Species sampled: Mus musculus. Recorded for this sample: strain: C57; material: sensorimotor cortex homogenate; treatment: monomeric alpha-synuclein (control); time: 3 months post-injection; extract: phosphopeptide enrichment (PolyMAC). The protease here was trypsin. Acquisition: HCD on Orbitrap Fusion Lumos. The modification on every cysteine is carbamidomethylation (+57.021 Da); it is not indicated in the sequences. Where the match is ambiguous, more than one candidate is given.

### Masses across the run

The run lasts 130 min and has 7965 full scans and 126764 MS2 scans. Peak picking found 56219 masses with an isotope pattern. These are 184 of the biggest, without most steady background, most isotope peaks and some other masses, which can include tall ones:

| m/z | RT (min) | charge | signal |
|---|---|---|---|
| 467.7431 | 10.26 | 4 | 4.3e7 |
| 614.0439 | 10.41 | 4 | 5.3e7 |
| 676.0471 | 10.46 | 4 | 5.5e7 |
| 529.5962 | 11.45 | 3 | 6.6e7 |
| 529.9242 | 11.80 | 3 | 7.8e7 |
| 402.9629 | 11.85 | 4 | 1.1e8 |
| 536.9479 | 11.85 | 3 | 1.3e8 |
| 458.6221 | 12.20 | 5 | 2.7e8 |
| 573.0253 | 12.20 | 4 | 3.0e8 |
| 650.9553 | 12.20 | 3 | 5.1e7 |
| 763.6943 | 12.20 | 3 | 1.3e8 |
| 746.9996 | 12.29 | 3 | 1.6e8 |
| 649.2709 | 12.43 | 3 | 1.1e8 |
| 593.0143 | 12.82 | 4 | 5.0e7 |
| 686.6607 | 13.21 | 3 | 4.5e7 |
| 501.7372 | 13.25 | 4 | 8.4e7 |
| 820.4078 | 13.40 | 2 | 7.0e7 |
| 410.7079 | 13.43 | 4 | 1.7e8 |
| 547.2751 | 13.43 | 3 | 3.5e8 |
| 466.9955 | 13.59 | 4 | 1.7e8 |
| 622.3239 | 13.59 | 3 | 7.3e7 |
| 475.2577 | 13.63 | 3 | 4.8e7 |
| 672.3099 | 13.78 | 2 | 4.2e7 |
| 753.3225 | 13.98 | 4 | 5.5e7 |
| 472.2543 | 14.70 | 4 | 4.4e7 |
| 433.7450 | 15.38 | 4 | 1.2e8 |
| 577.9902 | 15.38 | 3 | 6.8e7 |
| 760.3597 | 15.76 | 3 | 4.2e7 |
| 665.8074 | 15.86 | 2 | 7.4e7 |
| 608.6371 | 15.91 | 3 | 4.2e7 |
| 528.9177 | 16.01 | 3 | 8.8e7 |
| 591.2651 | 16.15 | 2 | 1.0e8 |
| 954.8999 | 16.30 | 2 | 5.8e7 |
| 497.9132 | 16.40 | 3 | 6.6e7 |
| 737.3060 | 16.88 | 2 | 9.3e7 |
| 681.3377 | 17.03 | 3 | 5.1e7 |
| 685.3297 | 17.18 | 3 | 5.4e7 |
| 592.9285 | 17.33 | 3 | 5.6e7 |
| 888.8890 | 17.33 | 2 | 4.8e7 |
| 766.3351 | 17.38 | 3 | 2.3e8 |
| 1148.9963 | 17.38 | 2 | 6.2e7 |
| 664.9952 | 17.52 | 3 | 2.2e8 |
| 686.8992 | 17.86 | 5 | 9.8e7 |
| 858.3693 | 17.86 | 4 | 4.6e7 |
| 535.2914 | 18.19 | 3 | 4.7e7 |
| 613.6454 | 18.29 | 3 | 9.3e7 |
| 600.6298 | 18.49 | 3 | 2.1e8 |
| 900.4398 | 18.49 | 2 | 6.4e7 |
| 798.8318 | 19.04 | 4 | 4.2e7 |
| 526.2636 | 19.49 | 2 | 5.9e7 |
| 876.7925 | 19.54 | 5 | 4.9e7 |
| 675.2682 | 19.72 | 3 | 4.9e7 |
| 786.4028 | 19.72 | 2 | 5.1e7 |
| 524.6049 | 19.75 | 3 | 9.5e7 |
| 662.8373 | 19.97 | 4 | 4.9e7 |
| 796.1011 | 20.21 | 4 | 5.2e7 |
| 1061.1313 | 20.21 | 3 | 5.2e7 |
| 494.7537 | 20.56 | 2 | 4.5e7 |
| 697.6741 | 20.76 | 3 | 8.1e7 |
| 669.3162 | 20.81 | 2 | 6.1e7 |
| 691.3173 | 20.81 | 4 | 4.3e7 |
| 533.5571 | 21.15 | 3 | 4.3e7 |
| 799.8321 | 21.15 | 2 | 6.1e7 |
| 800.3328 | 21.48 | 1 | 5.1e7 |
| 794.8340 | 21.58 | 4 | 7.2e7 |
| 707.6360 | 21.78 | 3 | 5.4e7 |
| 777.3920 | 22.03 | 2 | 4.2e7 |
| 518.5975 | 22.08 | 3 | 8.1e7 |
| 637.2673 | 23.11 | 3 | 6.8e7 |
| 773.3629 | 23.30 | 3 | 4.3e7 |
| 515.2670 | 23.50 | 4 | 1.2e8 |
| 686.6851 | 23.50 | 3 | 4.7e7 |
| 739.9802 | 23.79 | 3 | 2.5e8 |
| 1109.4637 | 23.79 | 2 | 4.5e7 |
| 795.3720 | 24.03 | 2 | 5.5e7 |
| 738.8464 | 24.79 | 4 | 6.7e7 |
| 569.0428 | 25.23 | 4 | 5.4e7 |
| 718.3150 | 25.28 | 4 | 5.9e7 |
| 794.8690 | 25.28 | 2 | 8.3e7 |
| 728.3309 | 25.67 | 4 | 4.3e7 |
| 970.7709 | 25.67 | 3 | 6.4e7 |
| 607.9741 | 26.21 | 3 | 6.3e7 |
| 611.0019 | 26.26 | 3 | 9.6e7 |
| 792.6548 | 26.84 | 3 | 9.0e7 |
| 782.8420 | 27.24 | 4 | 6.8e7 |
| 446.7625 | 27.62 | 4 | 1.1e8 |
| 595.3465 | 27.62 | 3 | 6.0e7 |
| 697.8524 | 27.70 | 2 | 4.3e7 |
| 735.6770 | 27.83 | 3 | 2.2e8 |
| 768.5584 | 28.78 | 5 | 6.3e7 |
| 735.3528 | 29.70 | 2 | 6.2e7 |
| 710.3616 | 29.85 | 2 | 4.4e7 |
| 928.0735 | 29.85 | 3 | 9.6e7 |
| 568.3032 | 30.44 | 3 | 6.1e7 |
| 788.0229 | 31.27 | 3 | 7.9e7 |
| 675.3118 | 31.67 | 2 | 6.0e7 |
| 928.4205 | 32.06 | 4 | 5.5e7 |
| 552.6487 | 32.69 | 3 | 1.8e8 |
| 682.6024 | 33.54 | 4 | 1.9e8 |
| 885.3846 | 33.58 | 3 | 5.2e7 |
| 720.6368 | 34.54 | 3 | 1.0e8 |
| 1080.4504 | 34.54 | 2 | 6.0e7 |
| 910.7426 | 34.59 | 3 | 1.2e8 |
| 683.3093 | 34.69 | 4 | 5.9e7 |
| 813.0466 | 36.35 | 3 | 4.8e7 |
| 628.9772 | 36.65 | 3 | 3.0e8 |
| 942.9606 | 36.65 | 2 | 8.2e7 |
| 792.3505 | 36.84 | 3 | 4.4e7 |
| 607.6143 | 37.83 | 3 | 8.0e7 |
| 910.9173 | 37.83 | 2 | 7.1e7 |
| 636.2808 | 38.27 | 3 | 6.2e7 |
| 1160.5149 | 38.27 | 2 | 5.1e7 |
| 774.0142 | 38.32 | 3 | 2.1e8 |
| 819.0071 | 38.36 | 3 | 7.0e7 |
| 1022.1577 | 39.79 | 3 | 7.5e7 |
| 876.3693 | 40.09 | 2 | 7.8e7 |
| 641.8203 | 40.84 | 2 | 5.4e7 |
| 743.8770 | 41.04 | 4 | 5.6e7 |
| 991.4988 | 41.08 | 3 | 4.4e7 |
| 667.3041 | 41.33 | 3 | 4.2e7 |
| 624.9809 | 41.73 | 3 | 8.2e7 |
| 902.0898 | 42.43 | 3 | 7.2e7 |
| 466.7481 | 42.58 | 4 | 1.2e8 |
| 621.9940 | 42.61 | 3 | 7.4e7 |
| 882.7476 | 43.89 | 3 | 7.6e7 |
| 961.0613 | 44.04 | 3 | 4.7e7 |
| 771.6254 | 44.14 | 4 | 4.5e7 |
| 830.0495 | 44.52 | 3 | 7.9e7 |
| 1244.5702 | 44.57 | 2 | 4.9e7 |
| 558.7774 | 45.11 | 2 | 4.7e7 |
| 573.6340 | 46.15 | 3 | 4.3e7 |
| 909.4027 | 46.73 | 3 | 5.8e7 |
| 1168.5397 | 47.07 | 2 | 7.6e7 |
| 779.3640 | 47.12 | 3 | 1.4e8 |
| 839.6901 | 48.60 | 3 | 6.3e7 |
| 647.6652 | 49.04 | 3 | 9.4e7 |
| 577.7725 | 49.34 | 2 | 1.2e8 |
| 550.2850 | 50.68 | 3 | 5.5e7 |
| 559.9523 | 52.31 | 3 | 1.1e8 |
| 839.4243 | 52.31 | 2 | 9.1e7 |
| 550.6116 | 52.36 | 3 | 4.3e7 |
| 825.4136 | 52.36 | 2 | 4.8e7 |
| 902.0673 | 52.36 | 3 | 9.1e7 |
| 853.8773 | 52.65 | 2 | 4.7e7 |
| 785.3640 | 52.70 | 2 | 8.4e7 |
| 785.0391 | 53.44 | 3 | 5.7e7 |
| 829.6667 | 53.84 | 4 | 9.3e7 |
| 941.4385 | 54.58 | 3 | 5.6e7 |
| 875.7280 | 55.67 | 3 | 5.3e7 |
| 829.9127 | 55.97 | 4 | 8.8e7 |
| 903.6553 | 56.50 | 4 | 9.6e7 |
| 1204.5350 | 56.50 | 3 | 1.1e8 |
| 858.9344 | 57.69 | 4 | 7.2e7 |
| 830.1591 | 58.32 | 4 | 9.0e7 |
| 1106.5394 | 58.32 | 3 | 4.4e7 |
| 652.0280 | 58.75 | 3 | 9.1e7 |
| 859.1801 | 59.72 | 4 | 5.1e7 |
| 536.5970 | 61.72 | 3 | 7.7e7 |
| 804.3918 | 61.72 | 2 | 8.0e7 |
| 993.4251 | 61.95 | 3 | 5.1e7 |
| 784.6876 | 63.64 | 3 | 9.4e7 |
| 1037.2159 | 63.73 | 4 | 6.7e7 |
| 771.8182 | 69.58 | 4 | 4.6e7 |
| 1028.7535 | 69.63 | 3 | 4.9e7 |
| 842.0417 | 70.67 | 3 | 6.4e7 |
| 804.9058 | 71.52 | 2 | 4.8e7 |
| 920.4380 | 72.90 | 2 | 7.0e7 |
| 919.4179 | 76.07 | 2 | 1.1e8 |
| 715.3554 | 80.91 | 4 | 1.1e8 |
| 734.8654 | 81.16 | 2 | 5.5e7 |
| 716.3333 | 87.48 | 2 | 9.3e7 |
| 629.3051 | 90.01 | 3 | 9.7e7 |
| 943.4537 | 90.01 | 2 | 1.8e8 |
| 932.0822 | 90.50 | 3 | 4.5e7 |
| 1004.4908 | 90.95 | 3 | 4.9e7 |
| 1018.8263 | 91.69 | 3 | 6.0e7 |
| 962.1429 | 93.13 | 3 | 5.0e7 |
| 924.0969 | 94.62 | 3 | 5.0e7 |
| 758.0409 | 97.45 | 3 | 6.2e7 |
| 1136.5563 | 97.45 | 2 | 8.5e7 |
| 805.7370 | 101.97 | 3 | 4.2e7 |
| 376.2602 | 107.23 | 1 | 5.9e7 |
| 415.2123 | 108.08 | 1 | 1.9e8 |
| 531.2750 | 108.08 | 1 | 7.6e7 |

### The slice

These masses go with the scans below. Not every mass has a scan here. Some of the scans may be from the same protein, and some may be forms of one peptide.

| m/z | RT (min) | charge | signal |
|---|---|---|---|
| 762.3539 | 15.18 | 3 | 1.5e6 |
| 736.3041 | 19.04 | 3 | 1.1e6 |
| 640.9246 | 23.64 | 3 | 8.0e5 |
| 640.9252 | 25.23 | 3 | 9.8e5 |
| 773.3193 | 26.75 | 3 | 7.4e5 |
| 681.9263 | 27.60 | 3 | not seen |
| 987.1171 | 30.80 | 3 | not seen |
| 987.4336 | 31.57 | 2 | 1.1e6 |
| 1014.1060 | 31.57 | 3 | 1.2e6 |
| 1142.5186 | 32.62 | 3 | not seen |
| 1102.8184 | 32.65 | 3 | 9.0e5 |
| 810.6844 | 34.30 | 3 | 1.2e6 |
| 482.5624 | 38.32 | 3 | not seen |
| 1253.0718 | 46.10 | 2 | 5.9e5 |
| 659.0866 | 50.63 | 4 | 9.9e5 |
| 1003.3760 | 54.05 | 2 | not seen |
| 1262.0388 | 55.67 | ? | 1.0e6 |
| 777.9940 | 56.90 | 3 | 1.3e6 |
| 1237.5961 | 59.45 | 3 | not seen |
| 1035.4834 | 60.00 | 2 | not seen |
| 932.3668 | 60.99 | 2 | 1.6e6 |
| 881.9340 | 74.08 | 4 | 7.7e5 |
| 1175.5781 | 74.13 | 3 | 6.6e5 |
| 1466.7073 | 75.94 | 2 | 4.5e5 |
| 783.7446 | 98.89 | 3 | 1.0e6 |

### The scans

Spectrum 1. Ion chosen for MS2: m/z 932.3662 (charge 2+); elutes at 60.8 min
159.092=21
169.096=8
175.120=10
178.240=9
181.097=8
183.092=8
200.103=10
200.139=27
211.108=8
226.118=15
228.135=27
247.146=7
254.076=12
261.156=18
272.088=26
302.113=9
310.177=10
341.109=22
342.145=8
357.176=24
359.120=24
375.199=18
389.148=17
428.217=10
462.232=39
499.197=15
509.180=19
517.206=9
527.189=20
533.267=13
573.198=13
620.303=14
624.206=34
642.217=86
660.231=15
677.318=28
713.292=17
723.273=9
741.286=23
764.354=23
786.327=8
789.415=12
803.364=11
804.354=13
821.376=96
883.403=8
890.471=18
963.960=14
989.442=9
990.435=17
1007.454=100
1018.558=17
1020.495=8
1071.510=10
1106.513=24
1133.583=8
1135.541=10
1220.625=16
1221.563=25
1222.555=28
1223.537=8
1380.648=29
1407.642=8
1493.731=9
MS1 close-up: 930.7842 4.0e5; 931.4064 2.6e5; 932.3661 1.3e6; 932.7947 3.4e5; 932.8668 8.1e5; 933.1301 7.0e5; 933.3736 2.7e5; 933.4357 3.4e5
Proposed sequence: SS[Phospho]DSWDVWGSGSASNNK
Assignment confidence: 45%
Close rivals: SSDS[Phospho]WDVWGSGSASNNK (30%); S[Phospho]SDSWDVWGSGSASNNK (20%)
Source protein: ADP-ribosylation factor GTPase-activating protein 1 (Arfgap1, Q9EPJ9)
Peaks accounted for (first sequence):
mz,ion
159.092,imm W
261.156,y2
272.088,b3-H3PO4
302.113,WD internal
359.120,b4-H3PO4
375.199,y3
389.148,DSW internal
462.232,y4
533.267,y5
620.303,y6
660.231,b6-H3PO4
677.318,y7
764.354,y8
803.364,y9-H2O
804.354,y9-NH3
821.376,y9
989.442,y10-H2O
990.435,y10-NH3
1007.454,y10
1106.513,y11
1221.563,y12
1407.642,y13
Likely interfering peptide: NLEAVETLGSTSTICSDKTGTLTQNR, charge 3, m/z 932.80; its peaks: y1 175.120, b2 228.135, b3 357.176, b4 428.217, y8 890.471, y9 1018.558, y11 1220.625, y12 1380.648, y13 1493.731

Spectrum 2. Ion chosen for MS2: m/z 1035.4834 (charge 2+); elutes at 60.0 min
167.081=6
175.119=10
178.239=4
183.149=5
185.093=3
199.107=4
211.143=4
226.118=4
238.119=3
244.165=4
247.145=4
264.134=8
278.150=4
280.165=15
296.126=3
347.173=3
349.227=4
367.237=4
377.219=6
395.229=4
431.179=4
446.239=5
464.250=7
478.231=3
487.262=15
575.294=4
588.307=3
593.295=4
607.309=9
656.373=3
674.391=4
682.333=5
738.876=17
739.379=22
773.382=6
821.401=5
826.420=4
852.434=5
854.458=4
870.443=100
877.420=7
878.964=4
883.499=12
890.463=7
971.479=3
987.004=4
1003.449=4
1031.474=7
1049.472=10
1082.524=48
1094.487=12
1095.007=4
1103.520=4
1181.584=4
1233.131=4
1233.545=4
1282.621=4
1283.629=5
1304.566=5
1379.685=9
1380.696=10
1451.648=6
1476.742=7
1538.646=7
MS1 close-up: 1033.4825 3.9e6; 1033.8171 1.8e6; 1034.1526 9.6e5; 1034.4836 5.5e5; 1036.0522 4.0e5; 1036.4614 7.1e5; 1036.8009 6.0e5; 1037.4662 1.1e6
Proposed sequence: ESPLS[Phospho]PPTVPDPGGATPGSAR
Assignment confidence: 70%
Close rivals: ES[Phospho]PLSPPTVPDPGGATPGSAR (30%)
Source protein: Centrosomal protein of 170 kDa protein B (Cep170b, Q80U49)
Peaks accounted for (first sequence):
mz,ion
167.081,SP-H2O internal
175.119,y1
183.149,PL-CO internal
185.093,SP internal
199.107,PT internal
211.143,PL internal
296.126,b3-H2O
395.229,PPTV internal
487.262,y5
588.307,y6
593.295,b6-H3PO4
607.309,PPTVPD internal
738.876,y16++
739.379,y16++ isotope
773.382,y9
852.434,y10-H2O
870.443,y10
890.463,b9-H3PO4
1082.524,y12
1181.584,y13
1282.621,y14
1283.629,y14 isotope
1379.685,y15
1380.696,y15 isotope
1476.742,y16

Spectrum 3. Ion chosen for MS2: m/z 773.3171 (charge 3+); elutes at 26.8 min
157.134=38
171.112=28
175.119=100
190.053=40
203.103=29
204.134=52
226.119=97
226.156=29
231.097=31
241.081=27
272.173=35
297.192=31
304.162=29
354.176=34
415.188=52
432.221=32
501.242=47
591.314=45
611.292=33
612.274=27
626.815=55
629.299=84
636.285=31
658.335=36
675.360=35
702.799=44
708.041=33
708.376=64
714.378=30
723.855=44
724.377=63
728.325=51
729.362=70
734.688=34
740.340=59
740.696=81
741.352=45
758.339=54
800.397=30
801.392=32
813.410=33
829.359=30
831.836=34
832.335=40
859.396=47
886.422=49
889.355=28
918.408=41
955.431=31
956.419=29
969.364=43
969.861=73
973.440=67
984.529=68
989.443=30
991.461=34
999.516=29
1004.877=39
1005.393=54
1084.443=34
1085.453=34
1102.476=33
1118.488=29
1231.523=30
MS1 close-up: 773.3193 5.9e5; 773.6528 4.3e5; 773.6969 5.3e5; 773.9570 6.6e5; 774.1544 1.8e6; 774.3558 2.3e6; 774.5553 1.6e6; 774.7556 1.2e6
Proposed sequence: [Acetyl]-M[Oxidation]KPAMETAAEENTEQS[Phospho]QER
Assignment confidence: 99%
Close rivals: none close
Source protein: Neuronal membrane glycoprotein M6-b (Gpm6b, P35803)
Peaks accounted for:
mz,ion
175.119,y1
190.053,b1
297.192,KPA internal
304.162,y2
432.221,y3
501.242,y4-H3PO4
629.299,y5-H3PO4
758.339,y6-H3PO4
829.359,b7-H2O
859.396,y7-H3PO4
918.408,b8
973.440,y8-H3PO4
989.443,b9
1102.476,y9-H3PO4
1118.488,b10
1231.523,y10-H3PO4

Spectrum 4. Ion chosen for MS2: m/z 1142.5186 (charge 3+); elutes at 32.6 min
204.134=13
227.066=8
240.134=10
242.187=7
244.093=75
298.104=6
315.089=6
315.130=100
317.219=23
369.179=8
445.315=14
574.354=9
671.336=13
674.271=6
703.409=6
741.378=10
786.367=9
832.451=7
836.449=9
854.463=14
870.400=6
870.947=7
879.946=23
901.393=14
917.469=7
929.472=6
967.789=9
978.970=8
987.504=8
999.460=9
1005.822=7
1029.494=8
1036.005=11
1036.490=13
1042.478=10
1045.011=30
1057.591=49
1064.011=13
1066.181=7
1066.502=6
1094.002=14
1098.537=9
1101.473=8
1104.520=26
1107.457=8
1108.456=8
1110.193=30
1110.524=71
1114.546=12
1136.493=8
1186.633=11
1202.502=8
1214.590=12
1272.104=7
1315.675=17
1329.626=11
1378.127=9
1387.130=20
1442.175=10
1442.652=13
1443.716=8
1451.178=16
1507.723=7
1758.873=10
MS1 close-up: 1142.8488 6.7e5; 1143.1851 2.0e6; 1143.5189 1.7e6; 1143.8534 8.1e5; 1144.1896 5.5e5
Proposed sequence: unassigned

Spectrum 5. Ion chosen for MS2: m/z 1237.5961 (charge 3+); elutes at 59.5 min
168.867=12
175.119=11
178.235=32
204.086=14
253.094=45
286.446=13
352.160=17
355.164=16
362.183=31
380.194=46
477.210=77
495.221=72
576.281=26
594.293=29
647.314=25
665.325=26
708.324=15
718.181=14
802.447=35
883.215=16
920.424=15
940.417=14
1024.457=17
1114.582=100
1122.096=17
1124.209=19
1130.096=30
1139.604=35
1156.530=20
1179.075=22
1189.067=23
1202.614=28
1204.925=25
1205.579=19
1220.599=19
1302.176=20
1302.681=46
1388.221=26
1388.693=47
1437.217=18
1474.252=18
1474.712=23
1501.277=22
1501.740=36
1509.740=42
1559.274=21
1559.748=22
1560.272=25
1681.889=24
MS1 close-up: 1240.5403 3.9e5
Proposed sequence: EIHDVAGDGDSLGSPGPTRS[Phospho]PSLGNVPNTPASTISAR at M+1
Assignment confidence: 70%
Close rivals: EIHDVAGDGDSLGSPGPT[Phospho]RSPSLGNVPNTPASTISAR at M+1 (10%); EIHDVAGDGDSLGSPGPTRSPS[Phospho]LGNVPNTPASTISAR at M+1 (5%)
Source protein: Centrosomal protein of 170 kDa protein B (Cep170b, Q80U49)
Peaks accounted for (first sequence):
mz,ion
175.119,y1
253.094,HD internal
352.160,HDV internal
362.183,b3-H2O
380.194,b3
477.210,b4-H2O
495.221,b4
576.281,b5-H2O
594.293,b5
647.314,b6-H2O
665.325,b6
802.447,y8
1114.582,y11
1130.096,y23-H3PO4++
1179.075,y23++
1302.176,y27-H3PO4++
1302.681,y27-H3PO4++ isotope
1388.221,y29-H3PO4++
1437.217,y29++
1474.252,y31-H3PO4++
1509.740,y32-H3PO4++
1559.274,y33-H3PO4++
1681.889,y17

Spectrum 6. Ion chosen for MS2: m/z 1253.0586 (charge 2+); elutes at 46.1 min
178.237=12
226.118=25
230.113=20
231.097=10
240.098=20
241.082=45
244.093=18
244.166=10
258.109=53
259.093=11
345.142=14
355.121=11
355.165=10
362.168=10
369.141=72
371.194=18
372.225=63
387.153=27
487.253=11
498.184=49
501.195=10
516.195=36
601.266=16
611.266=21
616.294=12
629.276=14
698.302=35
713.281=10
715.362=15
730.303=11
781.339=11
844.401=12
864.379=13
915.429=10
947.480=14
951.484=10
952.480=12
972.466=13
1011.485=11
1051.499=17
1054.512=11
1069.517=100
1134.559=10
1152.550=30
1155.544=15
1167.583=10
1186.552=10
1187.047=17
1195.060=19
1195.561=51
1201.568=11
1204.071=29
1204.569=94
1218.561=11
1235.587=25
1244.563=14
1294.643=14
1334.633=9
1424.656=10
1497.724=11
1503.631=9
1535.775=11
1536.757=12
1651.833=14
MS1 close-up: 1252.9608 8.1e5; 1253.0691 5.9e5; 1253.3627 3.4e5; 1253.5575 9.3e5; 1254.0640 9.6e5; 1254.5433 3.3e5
Proposed sequence: EEQELQDIQSRS[Phospho]KEQLNSYT
Assignment confidence: 35%
Close rivals: EEQELQDIQS[Phospho]RSKEQLNSYT (30%); EEQELQDIQSRSKEQLNS[Phospho]YT (25%)
Source protein: Neuronal membrane glycoprotein M6-b (Gpm6b, P35803)
Peaks accounted for (first sequence):
mz,ion
231.097,a2
241.082,b2-H2O
259.093,b2
369.141,b3-H2O
371.194,QEL internal
387.153,b3
498.184,b4-H2O
516.195,b4
611.266,b5-H2O
629.276,b5
1051.499,y9-H3PO4
1204.071,precursor-H3PO4++
1244.563,precursor-NH3++
1294.643,y11-H3PO4
1503.631,y12-NH3
1535.775,y13-H3PO4

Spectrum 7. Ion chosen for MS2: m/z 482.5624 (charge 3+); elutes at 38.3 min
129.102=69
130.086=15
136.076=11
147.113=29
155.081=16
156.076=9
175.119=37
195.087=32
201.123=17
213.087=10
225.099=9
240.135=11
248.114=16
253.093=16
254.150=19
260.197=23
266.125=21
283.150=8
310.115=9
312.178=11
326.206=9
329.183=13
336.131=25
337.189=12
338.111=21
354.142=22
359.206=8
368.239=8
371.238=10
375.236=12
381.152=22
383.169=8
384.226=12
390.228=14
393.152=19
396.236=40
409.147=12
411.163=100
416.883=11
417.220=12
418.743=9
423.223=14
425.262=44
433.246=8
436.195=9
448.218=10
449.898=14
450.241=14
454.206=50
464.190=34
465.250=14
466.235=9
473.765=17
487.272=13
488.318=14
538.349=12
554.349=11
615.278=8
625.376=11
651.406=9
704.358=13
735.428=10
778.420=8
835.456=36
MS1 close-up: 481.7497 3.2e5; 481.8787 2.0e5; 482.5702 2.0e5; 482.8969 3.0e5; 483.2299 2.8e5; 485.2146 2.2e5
Proposed sequence: TGS[Phospho]FHGPGHLSLR
Assignment confidence: 45%
Close rivals: T[Phospho]GSFHGPGHLSLR (45%)
Source protein: Rho GTPase-activating protein 7 (Dlc1, Q9R0Z9)
Peaks accounted for (first sequence):
mz,ion
175.119,y1
375.236,y3
390.228,y7++
418.743,y8++
449.898,precursor-H3PO4+++
487.272,y9++
488.318,y4
625.376,y5

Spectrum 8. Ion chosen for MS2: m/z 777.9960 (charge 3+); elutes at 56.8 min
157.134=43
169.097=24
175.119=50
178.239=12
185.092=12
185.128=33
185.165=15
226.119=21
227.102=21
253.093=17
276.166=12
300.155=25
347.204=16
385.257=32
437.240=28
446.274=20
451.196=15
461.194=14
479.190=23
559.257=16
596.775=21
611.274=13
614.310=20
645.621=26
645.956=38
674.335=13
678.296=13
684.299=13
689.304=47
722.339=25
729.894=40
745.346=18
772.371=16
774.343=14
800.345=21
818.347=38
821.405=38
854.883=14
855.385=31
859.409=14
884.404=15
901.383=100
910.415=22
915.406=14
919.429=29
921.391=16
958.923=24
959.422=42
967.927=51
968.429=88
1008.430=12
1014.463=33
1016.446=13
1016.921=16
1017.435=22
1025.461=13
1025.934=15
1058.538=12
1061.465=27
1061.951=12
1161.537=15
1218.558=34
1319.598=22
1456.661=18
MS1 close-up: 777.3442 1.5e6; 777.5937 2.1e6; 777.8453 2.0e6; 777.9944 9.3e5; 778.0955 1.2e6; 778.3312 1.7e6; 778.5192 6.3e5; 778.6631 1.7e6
Proposed sequence: IADPEHDHTGFLT[Phospho]EY[Phospho]VATR
Assignment confidence: 99%
Close rivals: none close
Source protein: Mitogen-activated protein kinase 3 (Mapk3, Q63844)
Peaks accounted for:
mz,ion
157.134,a2
175.119,y1
185.128,b2
227.102,PE internal
253.093,HD internal
276.166,y2
300.155,b3
347.204,y3
446.274,y4
451.196,y7-H3PO4++
479.190,DPEH internal
689.304,y5
745.346,precursor-H3PO4+++
800.345,y6-H2O
818.347,y6
854.883,y14-H3PO4++
901.383,y7-H3PO4
915.406,b8
967.927,y16-H3PO4++
968.429,y16-H3PO4++ isotope
1014.463,y8-H3PO4
1016.446,b9
1016.921,y16++
1161.537,y9-H3PO4
1218.558,y10-H3PO4
1319.598,y11-H3PO4
1456.661,y12-H3PO4

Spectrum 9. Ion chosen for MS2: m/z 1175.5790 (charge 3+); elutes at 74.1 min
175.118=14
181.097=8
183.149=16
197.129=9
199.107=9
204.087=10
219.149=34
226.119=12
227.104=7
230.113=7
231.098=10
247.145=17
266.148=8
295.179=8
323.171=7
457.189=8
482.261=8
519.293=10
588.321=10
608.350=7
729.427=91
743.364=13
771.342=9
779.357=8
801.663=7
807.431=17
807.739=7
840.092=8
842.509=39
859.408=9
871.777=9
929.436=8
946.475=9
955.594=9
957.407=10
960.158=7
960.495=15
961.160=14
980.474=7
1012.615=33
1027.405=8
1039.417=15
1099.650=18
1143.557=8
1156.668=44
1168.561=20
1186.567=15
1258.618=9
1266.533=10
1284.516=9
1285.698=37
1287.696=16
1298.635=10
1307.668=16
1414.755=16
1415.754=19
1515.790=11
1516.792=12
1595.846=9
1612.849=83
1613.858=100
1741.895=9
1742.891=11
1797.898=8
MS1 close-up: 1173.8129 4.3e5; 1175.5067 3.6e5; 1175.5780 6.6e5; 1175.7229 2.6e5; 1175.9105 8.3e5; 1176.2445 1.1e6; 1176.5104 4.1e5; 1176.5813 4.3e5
Proposed sequence: FVSDS[Phospho]PKDAKEPLSTTEPTEEGSGILPLGSVTR
Assignment confidence: 80%
Close rivals: FVS[Phospho]DSPKDAKEPLSTTEPTEEGSGILPLGSVTR (15%)
Source protein: Myosin phosphatase Rho-interacting protein (Mprip, Q5SWZ5)
Peaks accounted for (first sequence):
mz,ion
175.118,y1
181.097,PT-H2O internal
199.107,PT internal
219.149,a2
227.104,EP internal
231.098,TE internal
247.145,b2
519.293,y5
729.427,y7
743.364,b7-H3PO4
842.509,y8
929.436,b9-H3PO4
955.594,y9
1012.615,y10
1027.405,b9
1099.650,y11
1156.668,y12
1186.567,b11-H3PO4
1266.533,b11-H2O
1285.698,y13
1414.755,y14
1415.754,y14 isotope
1515.790,y15
1516.792,y15 isotope
1595.846,y16-NH3
1612.849,y16
1613.858,y16 isotope
1741.895,y17
1742.891,y17 isotope

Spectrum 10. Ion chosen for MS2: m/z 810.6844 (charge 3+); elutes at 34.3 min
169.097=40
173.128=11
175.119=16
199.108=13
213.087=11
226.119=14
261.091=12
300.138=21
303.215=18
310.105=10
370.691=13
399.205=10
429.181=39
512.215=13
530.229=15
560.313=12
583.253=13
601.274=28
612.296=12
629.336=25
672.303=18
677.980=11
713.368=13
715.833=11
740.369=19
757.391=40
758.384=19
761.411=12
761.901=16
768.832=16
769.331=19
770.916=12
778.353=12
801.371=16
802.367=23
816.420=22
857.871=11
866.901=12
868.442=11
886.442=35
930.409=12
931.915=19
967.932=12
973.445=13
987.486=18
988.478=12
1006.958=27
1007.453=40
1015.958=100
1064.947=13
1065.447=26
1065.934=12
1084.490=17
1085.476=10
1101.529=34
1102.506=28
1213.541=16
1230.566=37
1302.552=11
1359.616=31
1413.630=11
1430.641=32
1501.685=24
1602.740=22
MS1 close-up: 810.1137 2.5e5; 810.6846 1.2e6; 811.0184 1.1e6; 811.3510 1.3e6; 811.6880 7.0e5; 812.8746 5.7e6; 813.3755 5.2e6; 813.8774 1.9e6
Proposed sequence: [Acetyl]-MKPAMETAAEENTEQS[Phospho]QERK
Assignment confidence: 99%
Close rivals: none close
Source protein: Neuronal membrane glycoprotein M6-b (Gpm6b, P35803)
Peaks accounted for:
mz,ion
169.097,PA internal
261.091,ME internal
300.138,PAM internal
303.215,y2
399.205,b3
429.181,PAME internal
530.229,PAMET internal
560.313,y4
601.274,b5
629.336,y5-H3PO4
715.833,y12-H3PO4++
757.391,y6-H3PO4
886.442,y7-H3PO4
931.915,y16-H3PO4++
973.445,b9
987.486,y8-H3PO4
1015.958,y18-H3PO4++
1064.947,y18++
1065.447,y18++ isotope
1084.490,b10-H2O
1085.476,y8
1101.529,y9-H3PO4
1102.506,b10
1213.541,b11-H2O
1230.566,y10-H3PO4
1359.616,y11-H3PO4
1430.641,y12-H3PO4
1501.685,y13-H3PO4
1602.740,y14-H3PO4

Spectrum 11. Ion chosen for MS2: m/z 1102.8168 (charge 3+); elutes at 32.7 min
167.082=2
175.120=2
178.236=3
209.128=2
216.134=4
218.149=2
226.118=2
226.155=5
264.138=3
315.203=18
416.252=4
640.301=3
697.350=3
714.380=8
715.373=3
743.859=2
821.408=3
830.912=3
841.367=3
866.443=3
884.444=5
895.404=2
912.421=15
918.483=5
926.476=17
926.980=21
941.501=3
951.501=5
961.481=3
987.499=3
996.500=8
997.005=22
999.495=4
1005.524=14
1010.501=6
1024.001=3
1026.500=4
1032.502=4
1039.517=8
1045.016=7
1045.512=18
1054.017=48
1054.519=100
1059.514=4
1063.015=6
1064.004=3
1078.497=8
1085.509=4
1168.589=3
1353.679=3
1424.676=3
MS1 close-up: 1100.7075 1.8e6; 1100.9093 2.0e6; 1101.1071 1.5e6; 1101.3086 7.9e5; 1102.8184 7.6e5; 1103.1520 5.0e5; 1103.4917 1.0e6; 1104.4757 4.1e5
Proposed sequence: KPGNNEGSGAPSPLSKS[Phospho]S[Phospho]PATTVTS[Phospho]PNSTPAK
Assignment confidence: 20%
Close rivals: KPGNNEGSGAPS[Phospho]PLSKS[Phospho]S[Phospho]PATTVTSPNSTPAK (15%); KPGNNEGSGAPS[Phospho]PLSKSS[Phospho]PAT[Phospho]TVTSPNSTPAK (15%); KPGNNEGSGAPSPLSKSS[Phospho]PAT[Phospho]TVTS[Phospho]PNSTPAK (10%); none of these (40%)
Source protein: Clathrin coat assembly protein AP180 (Snap91, Q61548), if the peptide is right
Peaks accounted for (first sequence):
mz,ion
209.128,b2-NH3
218.149,y2
226.155,b2
315.203,y3
416.252,y4
640.301,b6
697.350,b15++
714.380,y7
841.367,b9
884.444,y9-H3PO4
895.404,b10-NH3
912.421,b10
1078.497,b12-H2O
1353.679,y14-H3PO4

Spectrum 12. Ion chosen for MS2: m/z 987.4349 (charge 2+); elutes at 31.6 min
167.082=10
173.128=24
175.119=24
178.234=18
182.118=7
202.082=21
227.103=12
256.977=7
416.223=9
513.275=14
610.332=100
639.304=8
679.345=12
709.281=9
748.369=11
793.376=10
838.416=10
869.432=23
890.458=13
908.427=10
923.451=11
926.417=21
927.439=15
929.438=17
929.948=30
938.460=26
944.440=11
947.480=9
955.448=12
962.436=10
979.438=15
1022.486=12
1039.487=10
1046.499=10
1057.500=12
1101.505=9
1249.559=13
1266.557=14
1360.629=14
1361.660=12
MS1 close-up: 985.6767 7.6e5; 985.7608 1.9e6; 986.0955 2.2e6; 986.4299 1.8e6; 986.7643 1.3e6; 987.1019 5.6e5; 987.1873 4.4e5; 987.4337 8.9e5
Proposed sequence: NSGLGSPSHLCSS[Phospho]PPGPSR
Assignment confidence: 95%
Close rivals: none close
Source protein: RING finger protein unkempt homolog (Unk, Q8BL48)
Peaks accounted for:
mz,ion
175.119,y1
202.082,b2
416.223,y4
513.275,y5
610.332,y6
679.345,y7-H3PO4
926.417,y9-H3PO4
1039.487,y10-H3PO4
1266.557,b13-H3PO4
1360.629,y13-H3PO4

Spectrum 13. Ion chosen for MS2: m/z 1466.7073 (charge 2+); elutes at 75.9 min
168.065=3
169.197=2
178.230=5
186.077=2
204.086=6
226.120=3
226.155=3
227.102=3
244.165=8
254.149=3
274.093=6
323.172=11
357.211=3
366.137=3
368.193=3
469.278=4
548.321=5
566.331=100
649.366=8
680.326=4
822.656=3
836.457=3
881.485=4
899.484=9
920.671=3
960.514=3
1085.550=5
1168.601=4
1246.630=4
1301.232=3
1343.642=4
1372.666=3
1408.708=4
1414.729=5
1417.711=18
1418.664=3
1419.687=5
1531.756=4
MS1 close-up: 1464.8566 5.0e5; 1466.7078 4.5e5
Proposed sequence: VATLAEGKEWSLESSPAQNWT[Phospho]PPQPK at M+1
Assignment confidence: 60%
Close rivals: VATLAEGKEWSLESS[Phospho]PAQNWTPPQPK at M+1 (25%); none of these (15%)
Source protein: ADP-ribosylation factor GTPase-activating protein 1 (Arfgap1, Q9EPJ9)
Peaks accounted for (first sequence):
mz,ion
226.120,PQ internal
226.155,y2-H2O
244.165,y2
254.149,b3-H2O
323.172,PPQ internal
357.211,ATLA internal
469.278,y4
566.331,y5
649.366,y6-H3PO4
881.485,b9-H2O
899.484,b9
1085.550,b10
1414.729,b13
1419.687,y13-H3PO4

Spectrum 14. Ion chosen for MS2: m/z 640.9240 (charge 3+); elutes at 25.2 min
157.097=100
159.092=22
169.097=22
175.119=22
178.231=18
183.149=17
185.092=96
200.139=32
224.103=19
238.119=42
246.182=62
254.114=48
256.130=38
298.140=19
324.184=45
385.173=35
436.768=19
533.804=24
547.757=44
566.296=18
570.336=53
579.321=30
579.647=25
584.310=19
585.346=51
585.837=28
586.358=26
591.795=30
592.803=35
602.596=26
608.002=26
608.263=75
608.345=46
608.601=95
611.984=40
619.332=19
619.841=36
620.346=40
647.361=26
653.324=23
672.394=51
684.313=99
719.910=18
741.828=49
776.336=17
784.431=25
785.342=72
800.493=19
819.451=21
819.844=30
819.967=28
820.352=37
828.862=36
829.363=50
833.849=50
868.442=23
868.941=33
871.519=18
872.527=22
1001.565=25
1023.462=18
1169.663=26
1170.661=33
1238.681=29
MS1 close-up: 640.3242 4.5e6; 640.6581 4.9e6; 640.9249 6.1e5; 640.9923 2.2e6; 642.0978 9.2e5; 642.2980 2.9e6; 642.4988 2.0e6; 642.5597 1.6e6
Proposed sequence: S[Phospho]PSSDSWTCADASTGRR
Assignment confidence: 60%
Close rivals: SPS[Phospho]SDSWTCADASTGRR (20%); SPSS[Phospho]DSWTCADASTGRR (5%)
Source protein: ADP-ribosylation factor GTPase-activating protein 1 (Arfgap1, Q9EPJ9)
Peaks accounted for (first sequence):
mz,ion
159.092,imm W
175.119,y1
254.114,b3-H3PO4
324.184,y6++
547.757,y10++
608.263,precursor-H3PO4+++
608.601,precursor-H3PO4+++ isotope
647.361,y6
684.313,y12++
741.828,y13++
776.336,y14-H2O++
785.342,y14++
820.352,y15-NH3++
828.862,y15++
829.363,y15++ isotope

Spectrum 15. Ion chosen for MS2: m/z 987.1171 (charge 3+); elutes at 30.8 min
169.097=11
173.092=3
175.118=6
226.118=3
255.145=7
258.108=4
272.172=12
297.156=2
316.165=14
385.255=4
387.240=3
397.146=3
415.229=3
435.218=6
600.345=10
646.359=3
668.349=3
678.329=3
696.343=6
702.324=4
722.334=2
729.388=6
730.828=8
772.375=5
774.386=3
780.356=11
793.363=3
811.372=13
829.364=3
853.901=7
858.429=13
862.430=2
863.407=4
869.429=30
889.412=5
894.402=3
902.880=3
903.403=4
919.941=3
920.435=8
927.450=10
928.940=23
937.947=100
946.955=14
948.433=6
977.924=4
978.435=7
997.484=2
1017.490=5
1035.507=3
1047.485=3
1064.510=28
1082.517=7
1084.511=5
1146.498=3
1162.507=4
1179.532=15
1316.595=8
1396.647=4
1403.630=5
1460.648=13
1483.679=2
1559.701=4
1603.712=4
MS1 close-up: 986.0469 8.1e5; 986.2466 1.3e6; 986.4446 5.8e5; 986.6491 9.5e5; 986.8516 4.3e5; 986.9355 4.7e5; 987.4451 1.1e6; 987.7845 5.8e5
Proposed sequence: AKDQPDGTSLS[Phospho]PAQSPSQSQPPAACTPR
Assignment confidence: 50%
Close rivals: AKDQPDGTSLSPAQS[Phospho]PSQSQPPAACTPR (15%); AKDQPDGTS[Phospho]LSPAQSPSQSQPPAACTPR (10%); AKDQPDGTSLSPAQSPS[Phospho]QSQPPAACTPR (10%); none of these (15%)
Source protein: Myosin phosphatase Rho-interacting protein (Mprip, Q5SWZ5)
Peaks accounted for (first sequence):
mz,ion
175.118,y1
255.145,y2-NH3
272.172,y2
297.156,b3-H2O
435.218,y8++
772.375,y7
869.429,y8
889.412,b18-H3PO4++
997.484,y9
1082.517,b11-H3PO4
1084.511,y10
1396.647,y13
1483.679,y14

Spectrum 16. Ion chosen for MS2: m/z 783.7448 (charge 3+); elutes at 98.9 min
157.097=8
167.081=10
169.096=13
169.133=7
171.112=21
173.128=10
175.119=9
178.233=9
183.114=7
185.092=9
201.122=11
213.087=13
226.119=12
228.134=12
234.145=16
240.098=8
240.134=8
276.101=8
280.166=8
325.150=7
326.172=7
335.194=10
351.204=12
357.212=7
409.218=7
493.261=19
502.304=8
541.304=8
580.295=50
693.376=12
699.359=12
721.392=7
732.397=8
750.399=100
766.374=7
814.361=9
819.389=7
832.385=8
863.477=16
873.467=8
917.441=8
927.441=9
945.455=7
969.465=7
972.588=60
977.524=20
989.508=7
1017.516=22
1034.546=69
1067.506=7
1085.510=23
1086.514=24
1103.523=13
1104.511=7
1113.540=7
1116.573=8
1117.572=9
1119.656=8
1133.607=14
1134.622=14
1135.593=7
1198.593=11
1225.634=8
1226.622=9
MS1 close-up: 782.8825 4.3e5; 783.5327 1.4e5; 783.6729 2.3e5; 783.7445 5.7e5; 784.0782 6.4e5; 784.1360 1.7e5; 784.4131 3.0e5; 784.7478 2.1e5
Proposed sequence: GLGSDLDSSLASLVGNLGISGTTSK
Assignment confidence: 99%
Close rivals: none close
Source protein: Clathrin coat assembly protein AP180 (Snap91, Q61548)
Peaks accounted for:
mz,ion
157.097,VG internal
171.112,b2
173.128,SL-CO internal
183.114,SL-H2O internal
201.122,SL internal
228.134,b3
234.145,y2
335.194,y3
357.212,SLVG internal
493.261,y5
580.295,y6
693.376,y7
732.397,y8-H2O
750.399,y8
814.361,b9-H2O
863.477,y9
927.441,b10-H2O
945.455,b10
977.524,y10
1017.516,y11-NH3
1034.546,y11
1085.510,b12-H2O
1086.514,b12-H2O isotope
1103.523,b12
1133.607,y12
1198.593,b13-H2O

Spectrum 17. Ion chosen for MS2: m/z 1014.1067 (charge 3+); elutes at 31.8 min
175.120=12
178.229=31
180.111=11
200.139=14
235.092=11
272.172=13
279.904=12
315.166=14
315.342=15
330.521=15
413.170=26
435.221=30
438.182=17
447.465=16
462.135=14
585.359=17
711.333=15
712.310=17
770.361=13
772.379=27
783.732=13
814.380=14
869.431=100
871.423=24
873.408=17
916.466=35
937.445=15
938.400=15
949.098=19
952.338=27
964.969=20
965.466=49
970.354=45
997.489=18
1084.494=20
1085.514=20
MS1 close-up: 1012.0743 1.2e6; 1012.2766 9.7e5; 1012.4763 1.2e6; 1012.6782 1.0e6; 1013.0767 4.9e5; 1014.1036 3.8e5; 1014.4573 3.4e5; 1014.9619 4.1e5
Proposed sequence: AKDQPDGTSLS[Phospho]PAQS[Phospho]PSQSQPPAACTPR at M+1
Assignment confidence: 25%
Close rivals: AKDQPDGTSLS[Phospho]PAQSPSQS[Phospho]QPPAACTPR at M+1 (10%); AKDQPDGTSLS[Phospho]PAQSPS[Phospho]QSQPPAACTPR at M+1 (10%); AKDQPDGTSLSPAQS[Phospho]PSQS[Phospho]QPPAACTPR at M+1 (10%); none of these (45%)
Source protein: Myosin phosphatase Rho-interacting protein (Mprip, Q5SWZ5), if the peptide is right
Peaks accounted for (first sequence):
mz,ion
175.120,y1
200.139,b2
272.172,y2
315.166,b3
435.221,y8++
772.379,y7
869.431,y8
997.489,y9

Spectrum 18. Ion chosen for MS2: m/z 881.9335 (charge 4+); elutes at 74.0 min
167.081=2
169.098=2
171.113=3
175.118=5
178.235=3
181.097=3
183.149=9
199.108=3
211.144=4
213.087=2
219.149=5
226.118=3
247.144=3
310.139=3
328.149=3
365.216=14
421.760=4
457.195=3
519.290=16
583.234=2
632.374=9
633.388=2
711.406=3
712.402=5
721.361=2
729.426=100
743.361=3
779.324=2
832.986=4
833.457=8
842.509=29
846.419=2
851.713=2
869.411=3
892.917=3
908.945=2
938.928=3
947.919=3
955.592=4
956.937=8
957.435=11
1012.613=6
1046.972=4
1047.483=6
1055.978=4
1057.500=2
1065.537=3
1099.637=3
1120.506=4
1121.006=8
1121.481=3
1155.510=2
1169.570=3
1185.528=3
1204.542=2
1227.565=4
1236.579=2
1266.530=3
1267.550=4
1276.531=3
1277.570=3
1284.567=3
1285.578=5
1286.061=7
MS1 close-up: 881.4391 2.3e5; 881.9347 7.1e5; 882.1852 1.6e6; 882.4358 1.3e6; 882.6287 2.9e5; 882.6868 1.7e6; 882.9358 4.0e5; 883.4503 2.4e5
Proposed sequence: FVSDS[Phospho]PKDAKEPLSTTEPTEEGSGILPLGSVTR
Assignment confidence: 70%
Close rivals: FVS[Phospho]DSPKDAKEPLSTTEPTEEGSGILPLGSVTR (20%)
Source protein: Myosin phosphatase Rho-interacting protein (Mprip, Q5SWZ5)
Peaks accounted for (first sequence):
mz,ion
171.113,GI internal
175.118,y1
181.097,PT-H2O internal
183.149,PL-CO internal
199.108,PT internal
211.144,PL internal
219.149,a2
247.144,b2
310.139,TEP-H2O internal
328.149,TEP internal
365.216,y7++
421.760,y8++
457.195,EPTE internal
519.290,y5
632.374,y6
712.402,y7-NH3
729.426,y7
842.509,y8
947.919,b17-H2O++
955.592,y9
956.937,b17++
957.435,b17++ isotope
1012.613,y10
1046.972,b19-H2O++
1047.483,b19-NH3++
1055.978,b19++
1099.637,y11
1120.506,b20++
1121.006,b20++ isotope
1155.510,b10
1204.542,b22-H2O++
1236.579,b24-H3PO4++
1266.530,b11-H2O
1284.567,b11
1285.578,b24++

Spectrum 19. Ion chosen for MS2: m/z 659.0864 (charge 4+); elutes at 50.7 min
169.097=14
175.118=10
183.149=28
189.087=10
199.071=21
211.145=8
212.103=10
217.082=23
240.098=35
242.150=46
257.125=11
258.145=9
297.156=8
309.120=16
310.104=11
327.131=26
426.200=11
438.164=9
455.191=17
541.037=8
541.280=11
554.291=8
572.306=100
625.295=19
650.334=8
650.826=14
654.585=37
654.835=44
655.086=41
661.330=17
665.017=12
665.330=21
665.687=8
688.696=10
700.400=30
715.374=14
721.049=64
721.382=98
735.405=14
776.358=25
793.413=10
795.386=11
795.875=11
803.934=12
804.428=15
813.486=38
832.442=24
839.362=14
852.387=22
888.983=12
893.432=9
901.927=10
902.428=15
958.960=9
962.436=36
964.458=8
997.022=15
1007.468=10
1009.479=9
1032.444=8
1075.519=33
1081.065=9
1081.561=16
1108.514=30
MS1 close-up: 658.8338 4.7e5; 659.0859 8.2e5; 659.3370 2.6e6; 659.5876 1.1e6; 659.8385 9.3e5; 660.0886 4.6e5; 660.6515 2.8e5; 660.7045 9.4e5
Proposed sequence: QQSEPASELGHSLNENVLKPAQEK
Assignment confidence: 90%
Close rivals: none close
Source protein: a variant or close relative of ADP-ribosylation factor GTPase-activating protein 1 (Arfgap1, Q9EPJ9)
Peaks accounted for:
mz,ion
169.097,PA internal
189.087,SE-CO internal
199.071,SE-H2O internal
217.082,SE internal
240.098,b2-NH3
257.125,b2
258.145,y2-H2O
297.156,PAQ internal
327.131,b3-NH3
426.200,PAQE internal
455.191,b4-H2O
554.291,y5-H2O
572.306,y5
654.585,precursor-H2O++++
654.835,precursor-NH3++++
655.086,precursor-NH3++++ isotope
665.017,y18+++
688.696,y19+++
700.400,y6
721.049,y20+++
721.382,y20+++ isotope
735.405,y13++
803.934,y14++
813.486,y7
832.442,y15++
839.362,b8-H2O
852.387,b16-H2O++
888.983,y16++
901.927,b17-H2O++
902.428,b17-H2O++ isotope
958.960,b18-NH3++
997.022,y18++
1081.065,y20++
1081.561,y20++ isotope

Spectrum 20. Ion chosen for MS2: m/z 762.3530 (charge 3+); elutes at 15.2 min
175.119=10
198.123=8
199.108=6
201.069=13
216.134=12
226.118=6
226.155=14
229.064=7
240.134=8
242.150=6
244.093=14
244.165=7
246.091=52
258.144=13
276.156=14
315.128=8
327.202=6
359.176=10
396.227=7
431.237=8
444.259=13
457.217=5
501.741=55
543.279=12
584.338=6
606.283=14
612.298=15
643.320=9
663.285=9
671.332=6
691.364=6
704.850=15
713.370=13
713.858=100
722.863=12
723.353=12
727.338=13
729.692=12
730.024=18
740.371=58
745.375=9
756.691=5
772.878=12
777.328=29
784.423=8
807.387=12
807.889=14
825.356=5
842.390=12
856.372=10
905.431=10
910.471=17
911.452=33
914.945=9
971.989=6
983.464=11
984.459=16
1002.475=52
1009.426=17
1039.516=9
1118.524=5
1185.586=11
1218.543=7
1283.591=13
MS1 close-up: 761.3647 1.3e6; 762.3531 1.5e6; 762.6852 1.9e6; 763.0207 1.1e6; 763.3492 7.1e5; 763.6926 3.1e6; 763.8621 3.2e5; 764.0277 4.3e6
Proposed sequence: GDALPDHTPYCESSQPRPEK at M+1
Assignment confidence: 20%
Close rivals: IPTACITVEDAEMMSRM[Oxidation]ASR (5%); none of these (75%)
Source protein: Centrosomal protein of 170 kDa protein B (Cep170b, Q80U49), if the peptide is right
Peaks accounted for (first sequence):
mz,ion
244.093,b3
258.144,y2-H2O
276.156,y2
910.471,y8-H2O
911.452,y8-NH3
1039.516,y9-H2O

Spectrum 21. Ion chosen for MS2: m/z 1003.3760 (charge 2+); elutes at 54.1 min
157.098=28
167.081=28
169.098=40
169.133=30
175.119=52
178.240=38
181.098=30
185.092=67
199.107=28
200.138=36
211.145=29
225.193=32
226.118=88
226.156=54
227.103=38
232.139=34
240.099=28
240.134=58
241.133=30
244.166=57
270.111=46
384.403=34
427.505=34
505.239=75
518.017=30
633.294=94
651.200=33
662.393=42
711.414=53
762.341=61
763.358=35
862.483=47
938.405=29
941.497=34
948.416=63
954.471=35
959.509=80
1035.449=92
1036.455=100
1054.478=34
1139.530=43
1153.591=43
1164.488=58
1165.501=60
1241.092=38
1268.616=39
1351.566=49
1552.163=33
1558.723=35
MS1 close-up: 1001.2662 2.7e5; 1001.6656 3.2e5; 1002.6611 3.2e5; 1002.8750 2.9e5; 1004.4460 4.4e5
Proposed sequence: NSNS[Phospho]DGWESWEGASGEGR at M+1
Assignment confidence: 65%
Close rivals: NS[Phospho]NSDGWESWEGASGEGR at M+1 (20%)
Source protein: ADP-ribosylation factor GTPase-activating protein 1 (Arfgap1, Q9EPJ9)
Peaks accounted for (first sequence):
mz,ion
175.119,y1
232.139,y2
505.239,y5
633.294,y7
762.341,y8
948.416,y9
1035.449,y10
1036.455,y10 isotope
1164.488,y11
1165.501,y11 isotope

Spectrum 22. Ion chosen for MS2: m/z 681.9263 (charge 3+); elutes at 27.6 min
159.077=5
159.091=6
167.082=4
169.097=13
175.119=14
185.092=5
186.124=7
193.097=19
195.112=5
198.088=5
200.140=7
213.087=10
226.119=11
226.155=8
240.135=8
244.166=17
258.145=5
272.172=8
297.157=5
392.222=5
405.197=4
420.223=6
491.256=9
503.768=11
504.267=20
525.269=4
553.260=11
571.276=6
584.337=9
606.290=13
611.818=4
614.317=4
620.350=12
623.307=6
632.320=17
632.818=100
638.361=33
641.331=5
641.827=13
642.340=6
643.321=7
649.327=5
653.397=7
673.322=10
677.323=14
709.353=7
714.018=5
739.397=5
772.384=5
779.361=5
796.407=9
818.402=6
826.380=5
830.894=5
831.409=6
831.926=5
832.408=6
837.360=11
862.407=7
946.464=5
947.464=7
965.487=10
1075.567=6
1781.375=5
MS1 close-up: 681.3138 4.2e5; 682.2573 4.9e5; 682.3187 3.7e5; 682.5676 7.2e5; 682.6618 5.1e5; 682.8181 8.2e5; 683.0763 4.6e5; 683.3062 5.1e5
Proposed sequence: AKSPSSDS[Phospho]WT[Phospho]CADASTGR
Assignment confidence: 30%
Close rivals: AKS[Phospho]PSSDS[Phospho]WTCADASTGR (20%); AKS[Phospho]PSS[Phospho]DSWTCADASTGR (10%); AKS[Phospho]PS[Phospho]SDSWTCADASTGR (5%); none of these (35%)
Source protein: ADP-ribosylation factor GTPase-activating protein 1 (Arfgap1, Q9EPJ9), if the peptide is right
Peaks accounted for (first sequence):
mz,ion
159.091,imm W
175.119,y1
200.140,b2
420.223,y4
491.256,y5
606.290,y6
673.322,b7
677.323,y7
837.360,y8

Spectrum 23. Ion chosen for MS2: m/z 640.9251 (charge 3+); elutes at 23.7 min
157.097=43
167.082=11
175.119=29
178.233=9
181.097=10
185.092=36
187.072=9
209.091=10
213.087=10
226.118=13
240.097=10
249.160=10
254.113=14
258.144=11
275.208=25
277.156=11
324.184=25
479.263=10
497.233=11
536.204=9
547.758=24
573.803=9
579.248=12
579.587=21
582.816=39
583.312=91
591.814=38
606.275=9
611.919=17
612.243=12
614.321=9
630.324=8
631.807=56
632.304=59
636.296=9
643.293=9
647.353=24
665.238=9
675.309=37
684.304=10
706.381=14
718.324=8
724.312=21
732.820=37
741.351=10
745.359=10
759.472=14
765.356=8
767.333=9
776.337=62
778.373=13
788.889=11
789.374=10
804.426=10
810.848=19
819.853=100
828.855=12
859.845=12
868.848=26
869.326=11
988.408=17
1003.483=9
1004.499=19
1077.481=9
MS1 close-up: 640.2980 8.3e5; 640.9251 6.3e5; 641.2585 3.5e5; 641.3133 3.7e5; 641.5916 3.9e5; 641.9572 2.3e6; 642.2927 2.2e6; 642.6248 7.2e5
Proposed sequence: SPSSDS[Phospho]WTCADASTGRR
Assignment confidence: 98%
Close rivals: none close
Source protein: ADP-ribosylation factor GTPase-activating protein 1 (Arfgap1, Q9EPJ9)
Peaks accounted for:
mz,ion
157.097,a2
167.082,b2-H2O
175.119,y1
185.092,b2
187.072,AD internal
254.113,b3-H2O
324.184,y6++
497.233,y9++
547.758,y10++
630.324,y6-NH3
647.353,y6
675.309,y12-H3PO4++
732.820,y13-H3PO4++
745.359,y7-NH3
776.337,y14-H3PO4++
819.853,y15-H3PO4++
859.845,y15-H2O++
868.848,y15++
1077.481,y10-NH3

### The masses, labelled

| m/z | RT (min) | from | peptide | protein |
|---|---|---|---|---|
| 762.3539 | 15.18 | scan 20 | GDALPDHTPYCESSQPRPEK at M+1 (only a guess) | Cep170b, if the peptide is right |
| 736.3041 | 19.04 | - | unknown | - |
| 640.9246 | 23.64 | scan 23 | SPSSDS[Phospho]WTCADASTGRR | Arfgap1 |
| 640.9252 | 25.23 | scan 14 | S[Phospho]PSSDSWTCADASTGRR (site uncertain) | Arfgap1 |
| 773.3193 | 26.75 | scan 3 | [Acetyl]-M[Oxidation]KPAMETAAEENTEQS[Phospho]QER | Gpm6b |
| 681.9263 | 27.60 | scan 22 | AKSPSSDS[Phospho]WT[Phospho]CADASTGR (only a guess) | Arfgap1, if the peptide is right |
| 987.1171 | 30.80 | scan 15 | AKDQPDGTSLS[Phospho]PAQSPSQSQPPAACTPR (site uncertain) | Mprip |
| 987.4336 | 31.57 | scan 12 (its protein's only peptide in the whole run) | NSGLGSPSHLCSS[Phospho]PPGPSR | Unk (rests on one peptide) |
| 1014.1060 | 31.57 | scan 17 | AKDQPDGTSLS[Phospho]PAQS[Phospho]PSQSQPPAACTPR at M+1 (only a guess) | Mprip, if the peptide is right |
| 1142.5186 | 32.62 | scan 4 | unknown | - |
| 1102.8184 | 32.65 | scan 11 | KPGNNEGSGAPSPLSKS[Phospho]S[Phospho]PATTVTS[Phospho]PNSTPAK (only a guess) | Snap91, if the peptide is right |
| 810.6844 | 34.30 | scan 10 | [Acetyl]-MKPAMETAAEENTEQS[Phospho]QERK | Gpm6b |
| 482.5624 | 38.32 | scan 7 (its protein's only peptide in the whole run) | TGS[Phospho]FHGPGHLSLR (site uncertain) | Dlc1 (rests on one peptide) |
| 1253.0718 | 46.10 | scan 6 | EEQELQDIQSRS[Phospho]KEQLNSYT (site uncertain) | Gpm6b |
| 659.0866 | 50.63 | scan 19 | QQSEPASELGHSLNENVLKPAQEK | a variant or close relative of Arfgap1 |
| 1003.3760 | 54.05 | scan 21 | NSNS[Phospho]DGWESWEGASGEGR at M+1 (site uncertain) | Arfgap1 |
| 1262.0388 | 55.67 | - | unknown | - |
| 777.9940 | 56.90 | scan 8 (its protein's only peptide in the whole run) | IADPEHDHTGFLT[Phospho]EY[Phospho]VATR | Mapk3 (rests on one peptide) |
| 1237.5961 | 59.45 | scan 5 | EIHDVAGDGDSLGSPGPTRS[Phospho]PSLGNVPNTPASTISAR at M+1 (site uncertain) | Cep170b |
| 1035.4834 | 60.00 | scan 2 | ESPLS[Phospho]PPTVPDPGGATPGSAR (site uncertain) | Cep170b |
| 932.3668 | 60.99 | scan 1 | SS[Phospho]DSWDVWGSGSASNNK (site uncertain) | Arfgap1 |
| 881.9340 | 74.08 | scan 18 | FVSDS[Phospho]PKDAKEPLSTTEPTEEGSGILPLGSVTR (site uncertain) | Mprip |
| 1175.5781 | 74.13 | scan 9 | FVSDS[Phospho]PKDAKEPLSTTEPTEEGSGILPLGSVTR (site uncertain) | Mprip |
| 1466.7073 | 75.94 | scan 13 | VATLAEGKEWSLESSPAQNWT[Phospho]PPQPK at M+1 (site uncertain) | Arfgap1 |
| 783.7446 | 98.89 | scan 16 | GLGSDLDSSLASLVGNLGISGTTSK | Snap91 |

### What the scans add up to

- Scans 1, 13, 14, 19, 21 and 23: 5 peptides of ADP-ribosylation factor GTPase-activating protein 1 (Arfgap1, Q9EPJ9) or of its close relatives. Scan 22 may belong here too.
- Scans 2 and 5: 2 peptides of Centrosomal protein of 170 kDa protein B (Cep170b, Q80U49). These scans cover residues 977-997 and 1328-1364 of its 1574 residues. Scan 20 may belong here too.
- Scans 3, 6 and 10: 3 peptides of Neuronal membrane glycoprotein M6-b (Gpm6b, P35803). These scans cover residues 1-20 and 309-328 of its 328 residues.
- Scans 9, 15 and 18: 2 peptides of Myosin phosphatase Rho-interacting protein (Mprip, Q5SWZ5). These scans cover residues 211-238 and 1064-1096 of its 2269 residues. Scan 17 may belong here too.